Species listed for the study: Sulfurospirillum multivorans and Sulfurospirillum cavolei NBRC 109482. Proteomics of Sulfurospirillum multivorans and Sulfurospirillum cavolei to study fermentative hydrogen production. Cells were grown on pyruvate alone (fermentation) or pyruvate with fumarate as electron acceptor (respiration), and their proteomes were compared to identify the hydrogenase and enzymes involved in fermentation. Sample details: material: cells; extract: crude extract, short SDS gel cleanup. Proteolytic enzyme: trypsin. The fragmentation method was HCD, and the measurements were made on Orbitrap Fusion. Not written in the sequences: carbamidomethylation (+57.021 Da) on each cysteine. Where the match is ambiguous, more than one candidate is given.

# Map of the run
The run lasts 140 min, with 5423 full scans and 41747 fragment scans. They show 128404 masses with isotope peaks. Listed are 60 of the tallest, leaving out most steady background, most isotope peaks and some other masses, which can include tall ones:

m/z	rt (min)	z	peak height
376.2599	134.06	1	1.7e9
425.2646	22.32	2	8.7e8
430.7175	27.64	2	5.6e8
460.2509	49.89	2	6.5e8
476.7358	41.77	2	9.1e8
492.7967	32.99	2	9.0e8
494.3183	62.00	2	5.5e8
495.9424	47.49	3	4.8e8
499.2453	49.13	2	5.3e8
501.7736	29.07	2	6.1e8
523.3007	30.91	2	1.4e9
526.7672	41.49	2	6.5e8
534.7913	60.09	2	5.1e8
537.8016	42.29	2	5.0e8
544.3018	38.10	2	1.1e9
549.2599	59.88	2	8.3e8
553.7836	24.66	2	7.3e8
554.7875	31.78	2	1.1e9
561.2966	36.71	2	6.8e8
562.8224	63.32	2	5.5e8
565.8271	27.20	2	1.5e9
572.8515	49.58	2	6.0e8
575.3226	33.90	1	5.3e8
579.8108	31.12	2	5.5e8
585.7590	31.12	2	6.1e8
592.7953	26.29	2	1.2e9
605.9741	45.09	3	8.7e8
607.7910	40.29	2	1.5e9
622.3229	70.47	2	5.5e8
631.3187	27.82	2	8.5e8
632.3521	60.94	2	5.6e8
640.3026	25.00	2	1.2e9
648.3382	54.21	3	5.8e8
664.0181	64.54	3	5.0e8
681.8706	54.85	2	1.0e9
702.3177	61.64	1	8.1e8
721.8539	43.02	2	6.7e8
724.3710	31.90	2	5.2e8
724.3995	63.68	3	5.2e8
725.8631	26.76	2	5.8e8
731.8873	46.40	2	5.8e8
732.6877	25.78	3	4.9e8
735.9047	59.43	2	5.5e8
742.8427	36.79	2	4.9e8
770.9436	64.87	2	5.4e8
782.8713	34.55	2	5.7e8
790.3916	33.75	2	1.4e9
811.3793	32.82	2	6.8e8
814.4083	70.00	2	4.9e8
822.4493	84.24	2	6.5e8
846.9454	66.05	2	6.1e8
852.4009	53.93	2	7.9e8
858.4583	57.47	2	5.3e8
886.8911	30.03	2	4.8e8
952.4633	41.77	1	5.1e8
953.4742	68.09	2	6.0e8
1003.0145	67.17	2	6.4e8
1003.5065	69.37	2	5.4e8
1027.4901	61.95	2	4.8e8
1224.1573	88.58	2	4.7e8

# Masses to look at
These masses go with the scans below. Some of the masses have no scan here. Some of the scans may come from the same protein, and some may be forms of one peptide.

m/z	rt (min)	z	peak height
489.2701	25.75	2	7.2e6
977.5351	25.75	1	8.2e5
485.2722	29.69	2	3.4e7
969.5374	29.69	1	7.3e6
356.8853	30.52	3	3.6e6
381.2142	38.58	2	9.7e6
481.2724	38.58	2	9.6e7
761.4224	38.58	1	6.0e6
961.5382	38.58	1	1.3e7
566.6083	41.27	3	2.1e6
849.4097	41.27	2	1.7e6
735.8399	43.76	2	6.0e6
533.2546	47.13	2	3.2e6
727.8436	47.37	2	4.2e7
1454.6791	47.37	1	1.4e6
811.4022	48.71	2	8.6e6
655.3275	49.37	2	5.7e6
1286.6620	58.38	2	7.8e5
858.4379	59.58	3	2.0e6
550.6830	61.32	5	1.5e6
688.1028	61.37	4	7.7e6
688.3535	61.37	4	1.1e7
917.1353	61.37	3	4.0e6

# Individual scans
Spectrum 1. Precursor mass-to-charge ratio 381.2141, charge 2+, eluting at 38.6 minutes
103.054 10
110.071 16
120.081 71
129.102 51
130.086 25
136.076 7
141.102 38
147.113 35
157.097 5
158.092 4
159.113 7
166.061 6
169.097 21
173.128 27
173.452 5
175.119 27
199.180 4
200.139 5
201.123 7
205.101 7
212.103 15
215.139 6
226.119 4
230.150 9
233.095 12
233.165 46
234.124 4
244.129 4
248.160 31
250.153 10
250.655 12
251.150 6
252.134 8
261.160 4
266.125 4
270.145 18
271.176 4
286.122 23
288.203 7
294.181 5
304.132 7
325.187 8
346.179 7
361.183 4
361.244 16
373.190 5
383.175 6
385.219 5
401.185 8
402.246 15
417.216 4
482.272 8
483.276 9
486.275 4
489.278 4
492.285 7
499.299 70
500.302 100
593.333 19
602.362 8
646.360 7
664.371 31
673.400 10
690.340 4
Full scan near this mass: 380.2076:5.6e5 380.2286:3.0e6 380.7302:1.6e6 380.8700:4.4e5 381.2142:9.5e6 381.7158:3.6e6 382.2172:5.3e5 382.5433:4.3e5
Assignments: 147.113 y1+ | 248.160 y2+ | 361.244 y3+ | 492.285 y4+ | 593.333 y5+ | 664.371 y6+ | 169.097 b2+ | 270.145 b3+ | 401.185 b4+ | 129.102 y1-H2O+ | 130.086 y1-NH3+ | 230.150 y2-H2O+ | 646.360 y6-H2O+ | 252.134 b3-H2O+ | 383.175 b4-H2O+ | 141.102 a2+ | 373.190 a4+ | 286.122 int ATM-H2O | 304.132 int ATM | 346.179 int TML | 417.216 int ATML
Likeliest peptide: PATMLTK (99%)

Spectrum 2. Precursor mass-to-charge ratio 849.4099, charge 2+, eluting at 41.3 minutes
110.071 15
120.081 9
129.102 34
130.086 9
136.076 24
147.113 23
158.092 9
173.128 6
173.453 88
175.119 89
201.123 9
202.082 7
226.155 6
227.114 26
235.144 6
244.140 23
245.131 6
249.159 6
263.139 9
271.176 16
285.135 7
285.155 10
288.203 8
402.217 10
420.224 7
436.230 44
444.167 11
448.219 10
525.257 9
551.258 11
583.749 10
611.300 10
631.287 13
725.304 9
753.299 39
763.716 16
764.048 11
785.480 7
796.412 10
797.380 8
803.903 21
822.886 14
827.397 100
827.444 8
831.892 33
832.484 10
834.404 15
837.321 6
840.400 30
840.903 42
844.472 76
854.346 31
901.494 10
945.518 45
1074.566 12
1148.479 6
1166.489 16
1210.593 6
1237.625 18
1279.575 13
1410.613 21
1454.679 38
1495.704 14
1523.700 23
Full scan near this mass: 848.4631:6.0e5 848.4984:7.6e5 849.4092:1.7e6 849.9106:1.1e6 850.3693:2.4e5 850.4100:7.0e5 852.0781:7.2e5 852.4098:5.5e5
Assignments: 175.119 y1+ | 288.203 y2+ | 844.472 y8+ | 945.518 y9+ | 1074.566 y10+ | 1237.625 y11+ | 1454.679 y13+ | 244.140 b2+ | 753.299 b6+ | 854.346 b7+ | 1166.489 b11+ | 583.749 b11++ | 1279.575 b12+ | 1410.613 b13+ | 1523.700 b14+ | 158.092 y1-NH3+ | 271.176 y2-NH3+ | 402.217 y3-NH3+ | 827.444 y8-NH3+ | 797.380 y14-NH3++ | 227.114 b2-NH3+ | 444.167 b4-NH3+ | 837.321 b7-NH3+ | 1148.479 b11-H2O+ | 631.287 b12-H2O++ | 725.304 a6+ | 1495.704 a14+ | 840.400 prec-H2O++ | 840.903 prec-NH3++ | 245.131 int IM | 136.076 immonium Y
Likeliest peptide: SRGCYETPGGTIMLR (99%)

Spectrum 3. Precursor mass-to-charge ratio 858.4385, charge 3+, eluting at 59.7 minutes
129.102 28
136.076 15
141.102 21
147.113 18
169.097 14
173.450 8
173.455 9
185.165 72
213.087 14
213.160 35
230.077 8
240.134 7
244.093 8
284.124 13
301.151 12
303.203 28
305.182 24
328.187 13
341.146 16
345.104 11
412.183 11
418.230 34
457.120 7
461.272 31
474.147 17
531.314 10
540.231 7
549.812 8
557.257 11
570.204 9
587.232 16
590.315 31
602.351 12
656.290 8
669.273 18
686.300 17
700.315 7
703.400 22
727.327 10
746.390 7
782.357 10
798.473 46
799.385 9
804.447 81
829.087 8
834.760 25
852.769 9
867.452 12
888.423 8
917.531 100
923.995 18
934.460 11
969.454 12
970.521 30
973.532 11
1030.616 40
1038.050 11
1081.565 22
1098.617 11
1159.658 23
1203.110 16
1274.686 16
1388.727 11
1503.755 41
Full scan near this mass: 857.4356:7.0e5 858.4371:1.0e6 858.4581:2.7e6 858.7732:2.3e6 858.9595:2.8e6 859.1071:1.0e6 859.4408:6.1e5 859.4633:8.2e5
Assignments: 147.113 y1+ | 303.203 y3+ | 418.230 y4+ | 531.314 y5+ | 602.351 y6+ | 798.473 y8+ | 970.521 y10+ | 1098.617 y11+ | 549.812 y11++ | 746.390 y14++ | 867.452 y16++ | 923.995 y17++ | 973.532 y18++ | 1038.050 y19++ | 1081.565 y20++ | 1203.110 y22++ | 834.760 y23+++ | 169.097 b2+ | 284.124 b3+ | 412.183 b4+ | 727.327 b7+ | 969.454 b9+ | 888.423 b16++ | 129.102 y1-H2O+ | 141.102 a2+ | 852.769 prec-NH3+++ | 301.151 int KGD | 341.146 int PDQ | 656.290 int PDQSEV | 136.076 immonium Y
Likeliest peptide: APDQSEVIEITYEKGDPVALN(+0.98)GVK (99%)

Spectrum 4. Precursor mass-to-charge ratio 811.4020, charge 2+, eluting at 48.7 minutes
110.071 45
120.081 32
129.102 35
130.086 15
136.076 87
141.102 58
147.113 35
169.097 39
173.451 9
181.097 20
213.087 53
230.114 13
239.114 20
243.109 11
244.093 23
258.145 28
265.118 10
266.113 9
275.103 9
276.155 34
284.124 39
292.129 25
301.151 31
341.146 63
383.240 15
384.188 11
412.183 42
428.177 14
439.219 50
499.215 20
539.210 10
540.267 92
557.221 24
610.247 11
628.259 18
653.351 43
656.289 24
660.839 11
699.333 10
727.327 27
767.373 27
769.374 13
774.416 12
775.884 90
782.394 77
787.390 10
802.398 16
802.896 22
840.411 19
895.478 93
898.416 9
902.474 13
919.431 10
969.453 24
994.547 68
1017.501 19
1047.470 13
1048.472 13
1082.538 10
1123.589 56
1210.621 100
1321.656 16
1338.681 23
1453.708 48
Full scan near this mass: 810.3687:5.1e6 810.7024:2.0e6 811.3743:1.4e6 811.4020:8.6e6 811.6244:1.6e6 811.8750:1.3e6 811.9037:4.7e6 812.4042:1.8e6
Compared with scan 3, the neutral mass is about 951.50 Da lighter. The peaks in common include that scan's b2+, b3+, b4+, b7+, b9+ and y1+.
Assignments: 147.113 y1+ | 276.155 y2+ | 439.219 y3+ | 540.267 y4+ | 653.351 y5+ | 782.394 y6+ | 895.478 y7+ | 994.547 y8+ | 1123.589 y9+ | 1210.621 y10+ | 1338.681 y11+ | 1453.708 y12+ | 775.884 y13++ | 169.097 b2+ | 284.124 b3+ | 412.183 b4+ | 499.215 b5+ | 628.259 b6+ | 727.327 b7+ | 840.411 b8+ | 969.453 b9+ | 1082.538 b10+ | 129.102 y1-H2O+ | 130.086 y1-NH3+ | 258.145 y2-H2O+ | 1321.656 y11-NH3+ | 660.839 y11-H2O++ | 767.373 y13-NH3++ | 266.113 b3-H2O+ | 610.247 b6-H2O+ | 141.102 a2+ | 384.188 a4+ | 699.333 a7+ | 802.398 prec-H2O++ | 802.896 prec-NH3++ | 213.087 int PD | 244.093 int DQ | 265.118 int TY | 341.146 int PDQ | 428.177 int PDQS | 557.221 int PDQSE | 656.289 int PDQSEV | 136.076 immonium Y
Likeliest peptide: APDQSEVIEITYEK (99%)

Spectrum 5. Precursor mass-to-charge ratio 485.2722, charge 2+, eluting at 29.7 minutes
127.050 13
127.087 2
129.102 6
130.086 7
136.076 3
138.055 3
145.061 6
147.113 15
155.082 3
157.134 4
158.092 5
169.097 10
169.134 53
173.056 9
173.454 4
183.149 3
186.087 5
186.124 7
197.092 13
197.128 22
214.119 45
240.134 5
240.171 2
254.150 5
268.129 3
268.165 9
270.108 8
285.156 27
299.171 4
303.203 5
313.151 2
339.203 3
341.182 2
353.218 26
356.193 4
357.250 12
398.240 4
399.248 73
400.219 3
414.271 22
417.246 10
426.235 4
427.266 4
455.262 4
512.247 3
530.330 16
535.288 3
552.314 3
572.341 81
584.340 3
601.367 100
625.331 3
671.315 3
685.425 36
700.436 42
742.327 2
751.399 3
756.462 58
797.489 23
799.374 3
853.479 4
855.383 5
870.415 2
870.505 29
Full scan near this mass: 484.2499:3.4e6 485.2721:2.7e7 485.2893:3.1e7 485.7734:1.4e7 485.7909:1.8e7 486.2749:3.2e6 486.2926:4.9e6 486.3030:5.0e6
Assignments: 147.113 y1+ | 303.203 y3+ | 417.246 y4+ | 530.330 y5+ | 601.367 y6+ | 700.436 y7+ | 797.489 y8+ | 399.248 y8++ | 173.056 b2+ | 270.108 b3+ | 129.102 y1-H2O+ | 130.086 y1-NH3+ | 400.219 y4-NH3+ | 584.340 y6-NH3+ | 535.288 b6-H2O+ | 145.061 a2+ | 268.165 int PVA | 299.171 int ALN | 356.193 int ALNG | 552.314 int PVALNG
Likeliest peptide: GDPVALNGVK (99%)
Likely interfering peptide: VNAISAGPIK (2+), giving 214.119 b2+ | 285.156 b3+ | 357.250 y3+ | 398.240 b4+ | 414.271 y4+ | 572.341 y6+ | 685.425 y7+ | 756.462 y8+ | 870.505 y9+

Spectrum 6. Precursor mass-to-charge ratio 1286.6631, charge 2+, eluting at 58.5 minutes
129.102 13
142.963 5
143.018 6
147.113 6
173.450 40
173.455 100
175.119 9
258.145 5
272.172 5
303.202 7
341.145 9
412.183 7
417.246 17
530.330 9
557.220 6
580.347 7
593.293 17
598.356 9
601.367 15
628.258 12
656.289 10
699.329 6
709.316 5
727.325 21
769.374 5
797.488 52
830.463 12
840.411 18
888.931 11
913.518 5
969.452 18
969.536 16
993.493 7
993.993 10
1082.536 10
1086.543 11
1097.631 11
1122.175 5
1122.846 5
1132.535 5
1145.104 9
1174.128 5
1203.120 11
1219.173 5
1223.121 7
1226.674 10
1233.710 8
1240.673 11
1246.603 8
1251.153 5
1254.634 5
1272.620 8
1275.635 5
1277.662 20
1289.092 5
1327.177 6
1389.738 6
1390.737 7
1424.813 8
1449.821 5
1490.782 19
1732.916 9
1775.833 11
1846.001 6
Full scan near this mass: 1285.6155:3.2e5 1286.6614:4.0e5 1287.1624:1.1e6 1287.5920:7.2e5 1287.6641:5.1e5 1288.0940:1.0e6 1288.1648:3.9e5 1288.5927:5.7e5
Compared with scan 3, the neutral mass is about 0.98 Da lighter. Recurring here: scan 3's b4+, b7+, b9+, y1+ and y3+. Shifted by that mass: that scan's y4+ to 417.246, y5+ to 530.330, y6+ to 601.367, y8+ to 797.488, y10+ to 969.536.
Assignments: 147.113 y1+ | 303.202 y3+ | 417.246 y4+ | 530.330 y5+ | 601.367 y6+ | 797.488 y8+ | 969.536 y10+ | 1097.631 y11+ | 1226.674 y12+ | 1389.738 y13+ | 1490.782 y14+ | 1732.916 y16+ | 1846.001 y17+ | 1145.104 y21++ | 1251.153 y23++ | 412.183 b4+ | 628.258 b6+ | 727.325 b7+ | 840.411 b8+ | 969.452 b9+ | 1082.536 b10+ | 1775.833 b16+ | 129.102 y1-H2O+ | 709.316 b7-H2O+ | 699.329 a7+ | 1277.662 prec-H2O++ | 258.145 int EK | 341.145 int PDQ | 557.220 int PDQSE | 656.289 int PDQSEV | 1390.737 y13+ isotope
Likeliest peptide: APDQSEVIEITYEKGDPVALNGVK (99%)

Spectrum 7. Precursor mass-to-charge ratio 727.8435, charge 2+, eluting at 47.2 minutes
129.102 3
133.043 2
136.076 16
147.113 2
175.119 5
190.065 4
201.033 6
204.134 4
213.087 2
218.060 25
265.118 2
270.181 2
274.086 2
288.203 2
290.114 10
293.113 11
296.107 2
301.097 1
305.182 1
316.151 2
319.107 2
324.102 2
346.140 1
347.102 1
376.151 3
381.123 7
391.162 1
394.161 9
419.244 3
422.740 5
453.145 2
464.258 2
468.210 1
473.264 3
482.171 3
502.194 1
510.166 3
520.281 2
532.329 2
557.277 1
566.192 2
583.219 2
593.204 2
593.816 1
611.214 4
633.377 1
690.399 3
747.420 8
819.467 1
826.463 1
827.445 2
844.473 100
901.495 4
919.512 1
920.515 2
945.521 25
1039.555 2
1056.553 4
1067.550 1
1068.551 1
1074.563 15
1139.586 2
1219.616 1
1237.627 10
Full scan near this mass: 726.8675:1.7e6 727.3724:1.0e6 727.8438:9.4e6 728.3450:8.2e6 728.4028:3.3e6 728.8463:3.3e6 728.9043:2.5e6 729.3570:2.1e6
Against scan 2, the neutral mass is about 243.13 Da lighter. Shared peaks include that scan's y1+, y2+, y8+, y9+, y10+ and y11+. Moved by the same mass: that scan's b6+ to 510.166 (b4+ here), b7+ to 611.214 (b5+ here).
Assignments: 175.119 y1+ | 288.203 y2+ | 419.244 y3+ | 532.329 y4+ | 633.377 y5+ | 690.399 y6+ | 747.420 y7+ | 844.473 y8+ | 422.740 y8++ | 945.521 y9+ | 473.264 y9++ | 1074.563 y10+ | 1237.627 y11+ | 218.060 b2+ | 381.123 b3+ | 510.166 b4+ | 611.214 b5+ | 826.463 y8-H2O+ | 827.445 y8-NH3+ | 464.258 y9-H2O++ | 1056.553 y10-H2O+ | 1219.616 y11-H2O+ | 593.204 b5-H2O+ | 190.065 a2+ | 482.171 a4+ | 583.219 a5+ | 265.118 int YE-CO | 293.113 int YE | 296.107 int CY-CO | 324.102 int CY | 376.151 int YET-H2O | 394.161 int YET | 453.145 int CYE | 557.277 int PGGTIM | 133.043 immonium C(cam) | 136.076 immonium Y
Likeliest peptide: GCYETPGGTIMLR (99%)

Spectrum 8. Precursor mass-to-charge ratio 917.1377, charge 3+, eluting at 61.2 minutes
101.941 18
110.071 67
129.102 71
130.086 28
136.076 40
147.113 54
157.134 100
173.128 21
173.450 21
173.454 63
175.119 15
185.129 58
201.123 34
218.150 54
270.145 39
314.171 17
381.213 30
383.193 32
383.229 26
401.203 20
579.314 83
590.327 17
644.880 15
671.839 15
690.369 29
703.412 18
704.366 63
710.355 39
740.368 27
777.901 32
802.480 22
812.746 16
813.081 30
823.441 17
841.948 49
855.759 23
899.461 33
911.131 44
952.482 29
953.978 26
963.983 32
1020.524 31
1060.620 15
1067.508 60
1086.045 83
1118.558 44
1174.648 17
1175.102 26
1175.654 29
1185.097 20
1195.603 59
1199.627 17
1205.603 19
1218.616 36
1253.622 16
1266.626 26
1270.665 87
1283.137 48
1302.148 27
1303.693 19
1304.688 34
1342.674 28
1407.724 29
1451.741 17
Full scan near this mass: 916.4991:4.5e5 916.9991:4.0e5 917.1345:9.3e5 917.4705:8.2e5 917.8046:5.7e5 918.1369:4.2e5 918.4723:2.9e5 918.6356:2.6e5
Assignments: 147.113 y1+ | 218.150 y2+ | 381.213 y3+ | 579.314 y5+ | 710.355 y6+ | 823.441 y7+ | 952.482 y8+ | 1067.508 y9+ | 1195.603 y10+ | 1342.674 y11+ | 671.839 y11++ | 740.368 y12++ | 953.978 y16++ | 1118.558 y19++ | 1175.102 y20++ | 1218.616 y21++ | 812.746 y21+++ | 1283.137 y22++ | 855.759 y22+++ | 185.129 b2+ | 314.171 b3+ | 401.203 b4+ | 1199.627 b11+ | 1270.665 b12+ | 1407.724 b13+ | 704.366 b13++ | 777.901 b14++ | 841.948 b15++ | 899.461 b16++ | 963.983 b17++ | 1020.524 b18++ | 1086.045 b19++ | 1185.097 b21++ | 1266.626 b22++ | 1302.148 b23++ | 129.102 y1-H2O+ | 130.086 y1-NH3+ | 201.123 y2-NH3+ | 383.193 b4-H2O+ | 157.134 a2+ | 911.131 prec-H2O+++ | 110.071 immonium H | 136.076 immonium Y | 813.081 y21+++ isotope
Likeliest peptide: AIESITLDREAAHFKDEIMPTYAK (99%)
Likely interfering peptide: TPAIFVTSLNDQESLAK (2+), giving 270.145 b3+ | 383.229 b4+ | 1205.603 y11+ | 1451.741 y13+

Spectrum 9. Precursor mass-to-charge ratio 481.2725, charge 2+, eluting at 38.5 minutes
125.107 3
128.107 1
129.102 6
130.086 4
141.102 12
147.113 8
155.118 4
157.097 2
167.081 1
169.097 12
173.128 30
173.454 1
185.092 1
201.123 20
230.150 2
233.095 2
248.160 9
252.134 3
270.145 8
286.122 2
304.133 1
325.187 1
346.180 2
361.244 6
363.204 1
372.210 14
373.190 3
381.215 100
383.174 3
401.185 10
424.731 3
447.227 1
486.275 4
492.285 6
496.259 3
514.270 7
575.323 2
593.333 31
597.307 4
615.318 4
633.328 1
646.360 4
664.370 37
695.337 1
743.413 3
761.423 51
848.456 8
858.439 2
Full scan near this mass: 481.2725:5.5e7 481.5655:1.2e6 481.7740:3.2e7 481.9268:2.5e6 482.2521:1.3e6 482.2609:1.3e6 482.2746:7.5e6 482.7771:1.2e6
Relative to scan 1, the neutral mass is about 200.12 Da heavier. The two peak together, so the shorter may have broken off the longer in the ion source. The peaks in common include scan 1's y1+, y2+, y3+, y4+, y5+ and y6+.
Assignments: 147.113 y1+ | 248.160 y2+ | 361.244 y3+ | 492.285 y4+ | 593.333 y5+ | 664.370 y6+ | 761.423 y7+ | 381.215 y7++ | 848.456 y8+ | 424.731 y8++ | 201.123 b2+ | 129.102 y1-H2O+ | 130.086 y1-NH3+ | 230.150 y2-H2O+ | 575.323 y5-H2O+ | 646.360 y6-H2O+ | 743.413 y7-H2O+ | 372.210 y7-H2O++ | 173.128 a2+ | 141.102 int PA-CO | 157.097 int SP-CO | 167.081 int SP-H2O | 169.097 int PA | 185.092 int SP | 233.095 int TM | 252.134 int PAT-H2O | 270.145 int PAT | 286.122 int ATM-H2O | 304.133 int ATM | 346.180 int TML | 401.185 int PATM | 447.227 int TMLT | 514.270 int PATML | 615.318 int PATMLT
Likeliest peptide: LSPATMLTK (99%)

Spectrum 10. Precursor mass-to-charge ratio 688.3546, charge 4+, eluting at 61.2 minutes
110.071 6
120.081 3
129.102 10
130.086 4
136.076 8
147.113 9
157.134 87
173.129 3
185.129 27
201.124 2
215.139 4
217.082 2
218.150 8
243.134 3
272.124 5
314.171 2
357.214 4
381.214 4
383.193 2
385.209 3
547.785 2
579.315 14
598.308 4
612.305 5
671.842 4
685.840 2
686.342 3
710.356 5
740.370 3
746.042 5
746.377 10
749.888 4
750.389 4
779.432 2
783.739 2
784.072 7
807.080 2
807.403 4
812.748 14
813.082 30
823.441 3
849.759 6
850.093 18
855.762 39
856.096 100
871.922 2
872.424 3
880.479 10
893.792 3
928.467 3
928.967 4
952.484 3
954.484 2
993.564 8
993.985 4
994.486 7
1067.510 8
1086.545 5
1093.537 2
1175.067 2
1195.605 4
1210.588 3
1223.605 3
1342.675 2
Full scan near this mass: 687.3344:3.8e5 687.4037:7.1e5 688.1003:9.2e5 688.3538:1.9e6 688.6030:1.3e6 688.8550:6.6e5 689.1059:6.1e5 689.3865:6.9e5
Assignments: 147.113 y1+ | 218.150 y2+ | 381.214 y3+ | 579.315 y5+ | 710.356 y6+ | 823.441 y7+ | 952.484 y8+ | 1067.510 y9+ | 1195.605 y10+ | 598.308 y10++ | 1342.675 y11+ | 671.842 y11++ | 740.370 y12++ | 746.042 y19+++ | 783.739 y20+++ | 812.748 y21+++ | 855.762 y22+++ | 185.129 b2+ | 314.171 b3+ | 129.102 y1-H2O+ | 130.086 y1-NH3+ | 201.124 y2-NH3+ | 383.193 b4-H2O+ | 157.134 a2+ | 215.139 int IT | 217.082 int ES | 243.134 int IE | 272.124 int EAA | 110.071 immonium H | 120.081 immonium F | 136.076 immonium Y | 746.377 y19+++ isotope | 784.072 y20+++ isotope | 813.082 y21+++ isotope | 856.096 y22+++ isotope
Likeliest peptide: AIESITLDREAAHFKDEIMPTYAK isolated at M+1 (99%)

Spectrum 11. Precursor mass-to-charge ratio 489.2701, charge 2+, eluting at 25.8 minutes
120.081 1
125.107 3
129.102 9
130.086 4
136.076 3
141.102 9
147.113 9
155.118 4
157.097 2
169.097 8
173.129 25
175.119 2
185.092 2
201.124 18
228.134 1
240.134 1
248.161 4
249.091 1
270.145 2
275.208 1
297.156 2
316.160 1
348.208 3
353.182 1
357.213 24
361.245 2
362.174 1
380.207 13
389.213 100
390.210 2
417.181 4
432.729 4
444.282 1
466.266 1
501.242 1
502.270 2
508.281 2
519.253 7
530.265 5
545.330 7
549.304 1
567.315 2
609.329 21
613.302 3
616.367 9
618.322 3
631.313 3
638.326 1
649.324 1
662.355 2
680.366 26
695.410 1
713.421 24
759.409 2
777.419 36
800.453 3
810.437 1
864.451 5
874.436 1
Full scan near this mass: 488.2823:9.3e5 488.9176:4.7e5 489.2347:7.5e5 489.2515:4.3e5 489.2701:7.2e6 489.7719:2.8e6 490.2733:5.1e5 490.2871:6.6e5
Compared with scan 9, the neutral mass is about 16.00 Da heavier. Shared peaks include scan 9's b2+, y1+, y2+ and y3+. Moved by the same mass, divided by the ion's charge: scan 9's y4+ to 508.281, y5+ to 609.329, y6+ to 680.366, y7+ to 777.419, y7++ to 389.213.
Assignments: 147.113 y1+ | 248.161 y2+ | 361.245 y3+ | 508.281 y4+ | 609.329 y5+ | 680.366 y6+ | 777.419 y7+ | 389.213 y7++ | 864.451 y8+ | 432.729 y8++ | 201.124 b2+ | 129.102 y1-H2O+ | 130.086 y1-NH3+ | 444.282 y4-CH4SO+ | 545.330 y5-CH4SO+ | 616.367 y6-CH4SO+ | 662.355 y6-H2O+ | 713.421 y7-CH4SO+ | 759.409 y7-H2O+ | 357.213 y7-CH4SO++ | 380.207 y7-H2O++ | 800.453 y8-CH4SO+ | 173.129 a2+ | 141.102 int PA-CO | 157.097 int SP-CO | 169.097 int PA | 185.092 int SP | 249.091 int TM(+15.99) | 270.145 int PAT | 362.174 int TM(+15.99)L | 417.181 int PATM(+15.99) | 530.265 int PATM(+15.99)L | 631.313 int PATM(+15.99)LT
Likeliest peptide: LSPATM(+15.99)LTK (99%)

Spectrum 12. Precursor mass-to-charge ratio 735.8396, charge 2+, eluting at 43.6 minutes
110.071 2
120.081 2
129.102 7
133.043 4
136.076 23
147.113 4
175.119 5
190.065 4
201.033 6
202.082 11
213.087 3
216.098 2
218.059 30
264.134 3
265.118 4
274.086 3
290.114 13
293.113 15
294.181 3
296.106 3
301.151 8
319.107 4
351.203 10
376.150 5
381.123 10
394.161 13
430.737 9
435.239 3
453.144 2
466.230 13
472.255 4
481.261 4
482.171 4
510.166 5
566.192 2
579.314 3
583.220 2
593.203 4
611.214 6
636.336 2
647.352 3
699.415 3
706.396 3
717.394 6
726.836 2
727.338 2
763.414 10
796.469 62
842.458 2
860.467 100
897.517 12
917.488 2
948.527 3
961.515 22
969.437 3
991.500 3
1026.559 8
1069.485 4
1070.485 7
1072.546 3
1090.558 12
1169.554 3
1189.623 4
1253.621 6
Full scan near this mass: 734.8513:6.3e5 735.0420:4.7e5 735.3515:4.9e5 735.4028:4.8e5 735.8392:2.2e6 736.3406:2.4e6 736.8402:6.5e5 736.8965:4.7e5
Against scan 7, the neutral mass is about 15.99 Da heavier. Shared peaks include scan 7's b2+, b3+, b4+, b5+ and y1+. Shifted by that mass, divided by the ion's charge: that scan's y3+ to 435.239, y6+ to 706.396, y7+ to 763.414, y8+ to 860.467, y8++ to 430.737.
Assignments: 175.119 y1+ | 435.239 y3+ | 706.396 y6+ | 763.414 y7+ | 860.467 y8+ | 430.737 y8++ | 961.515 y9+ | 481.261 y9++ | 1090.558 y10+ | 1253.621 y11+ | 218.059 b2+ | 381.123 b3+ | 510.166 b4+ | 611.214 b5+ | 699.415 y7-CH4SO+ | 796.469 y8-CH4SO+ | 842.458 y8-H2O+ | 897.517 y9-CH4SO+ | 472.255 y9-H2O++ | 1026.559 y10-CH4SO+ | 1072.546 y10-H2O+ | 1189.623 y11-CH4SO+ | 593.203 b5-H2O+ | 190.065 a2+ | 482.171 a4+ | 583.220 a5+ | 726.836 prec-H2O++ | 216.098 int GGT | 265.118 int YE-CO | 293.113 int YE | 376.150 int YET-H2O | 394.161 int YET | 453.144 int CYE | 133.043 immonium C(cam) | 136.076 immonium Y | 727.338 prec-H2O++ isotope
Likeliest peptide: GCYETPGGTIM(+15.99)LR (99%)

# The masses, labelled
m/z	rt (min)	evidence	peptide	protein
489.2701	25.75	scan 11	LSPATM(+15.99)LTK	argG
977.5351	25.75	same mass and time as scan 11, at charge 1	LSPATM(+15.99)LTK	argG
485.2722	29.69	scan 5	GDPVALNGVK	argG
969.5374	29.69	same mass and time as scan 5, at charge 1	GDPVALNGVK	argG
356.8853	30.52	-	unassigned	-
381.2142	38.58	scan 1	PATMLTK	argG
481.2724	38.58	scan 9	LSPATMLTK	argG
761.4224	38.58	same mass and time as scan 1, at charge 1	PATMLTK	argG
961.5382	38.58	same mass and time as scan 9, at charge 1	LSPATMLTK	argG
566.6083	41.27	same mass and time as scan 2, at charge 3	SRGCYETPGGTIMLR	argG
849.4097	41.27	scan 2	SRGCYETPGGTIMLR	argG
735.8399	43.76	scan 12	GCYETPGGTIM(+15.99)LR	argG
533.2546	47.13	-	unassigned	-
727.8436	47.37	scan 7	GCYETPGGTIMLR	argG
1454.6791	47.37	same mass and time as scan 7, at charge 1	GCYETPGGTIMLR	argG
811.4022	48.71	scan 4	APDQSEVIEITYEK	argG
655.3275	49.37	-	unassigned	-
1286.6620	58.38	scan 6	APDQSEVIEITYEKGDPVALNGVK	argG
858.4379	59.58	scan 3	APDQSEVIEITYEKGDPVALN(+0.98)GVK	argG
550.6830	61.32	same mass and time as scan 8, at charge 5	AIESITLDREAAHFKDEIMPTYAK	argG
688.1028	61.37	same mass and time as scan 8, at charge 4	AIESITLDREAAHFKDEIMPTYAK	argG
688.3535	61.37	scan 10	AIESITLDREAAHFKDEIMPTYAK isolated at M+1	argG
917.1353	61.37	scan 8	AIESITLDREAAHFKDEIMPTYAK	argG

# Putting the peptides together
- Scans 1, 2, 3, 4, 5, 6, 7, 8, 9, 10, 11 and 12: 8 peptides of Argininosuccinate synthase (argG, A0AA86ANM8). These scans cover residues 217-249, 274-288 and 292-315 of its 409 residues.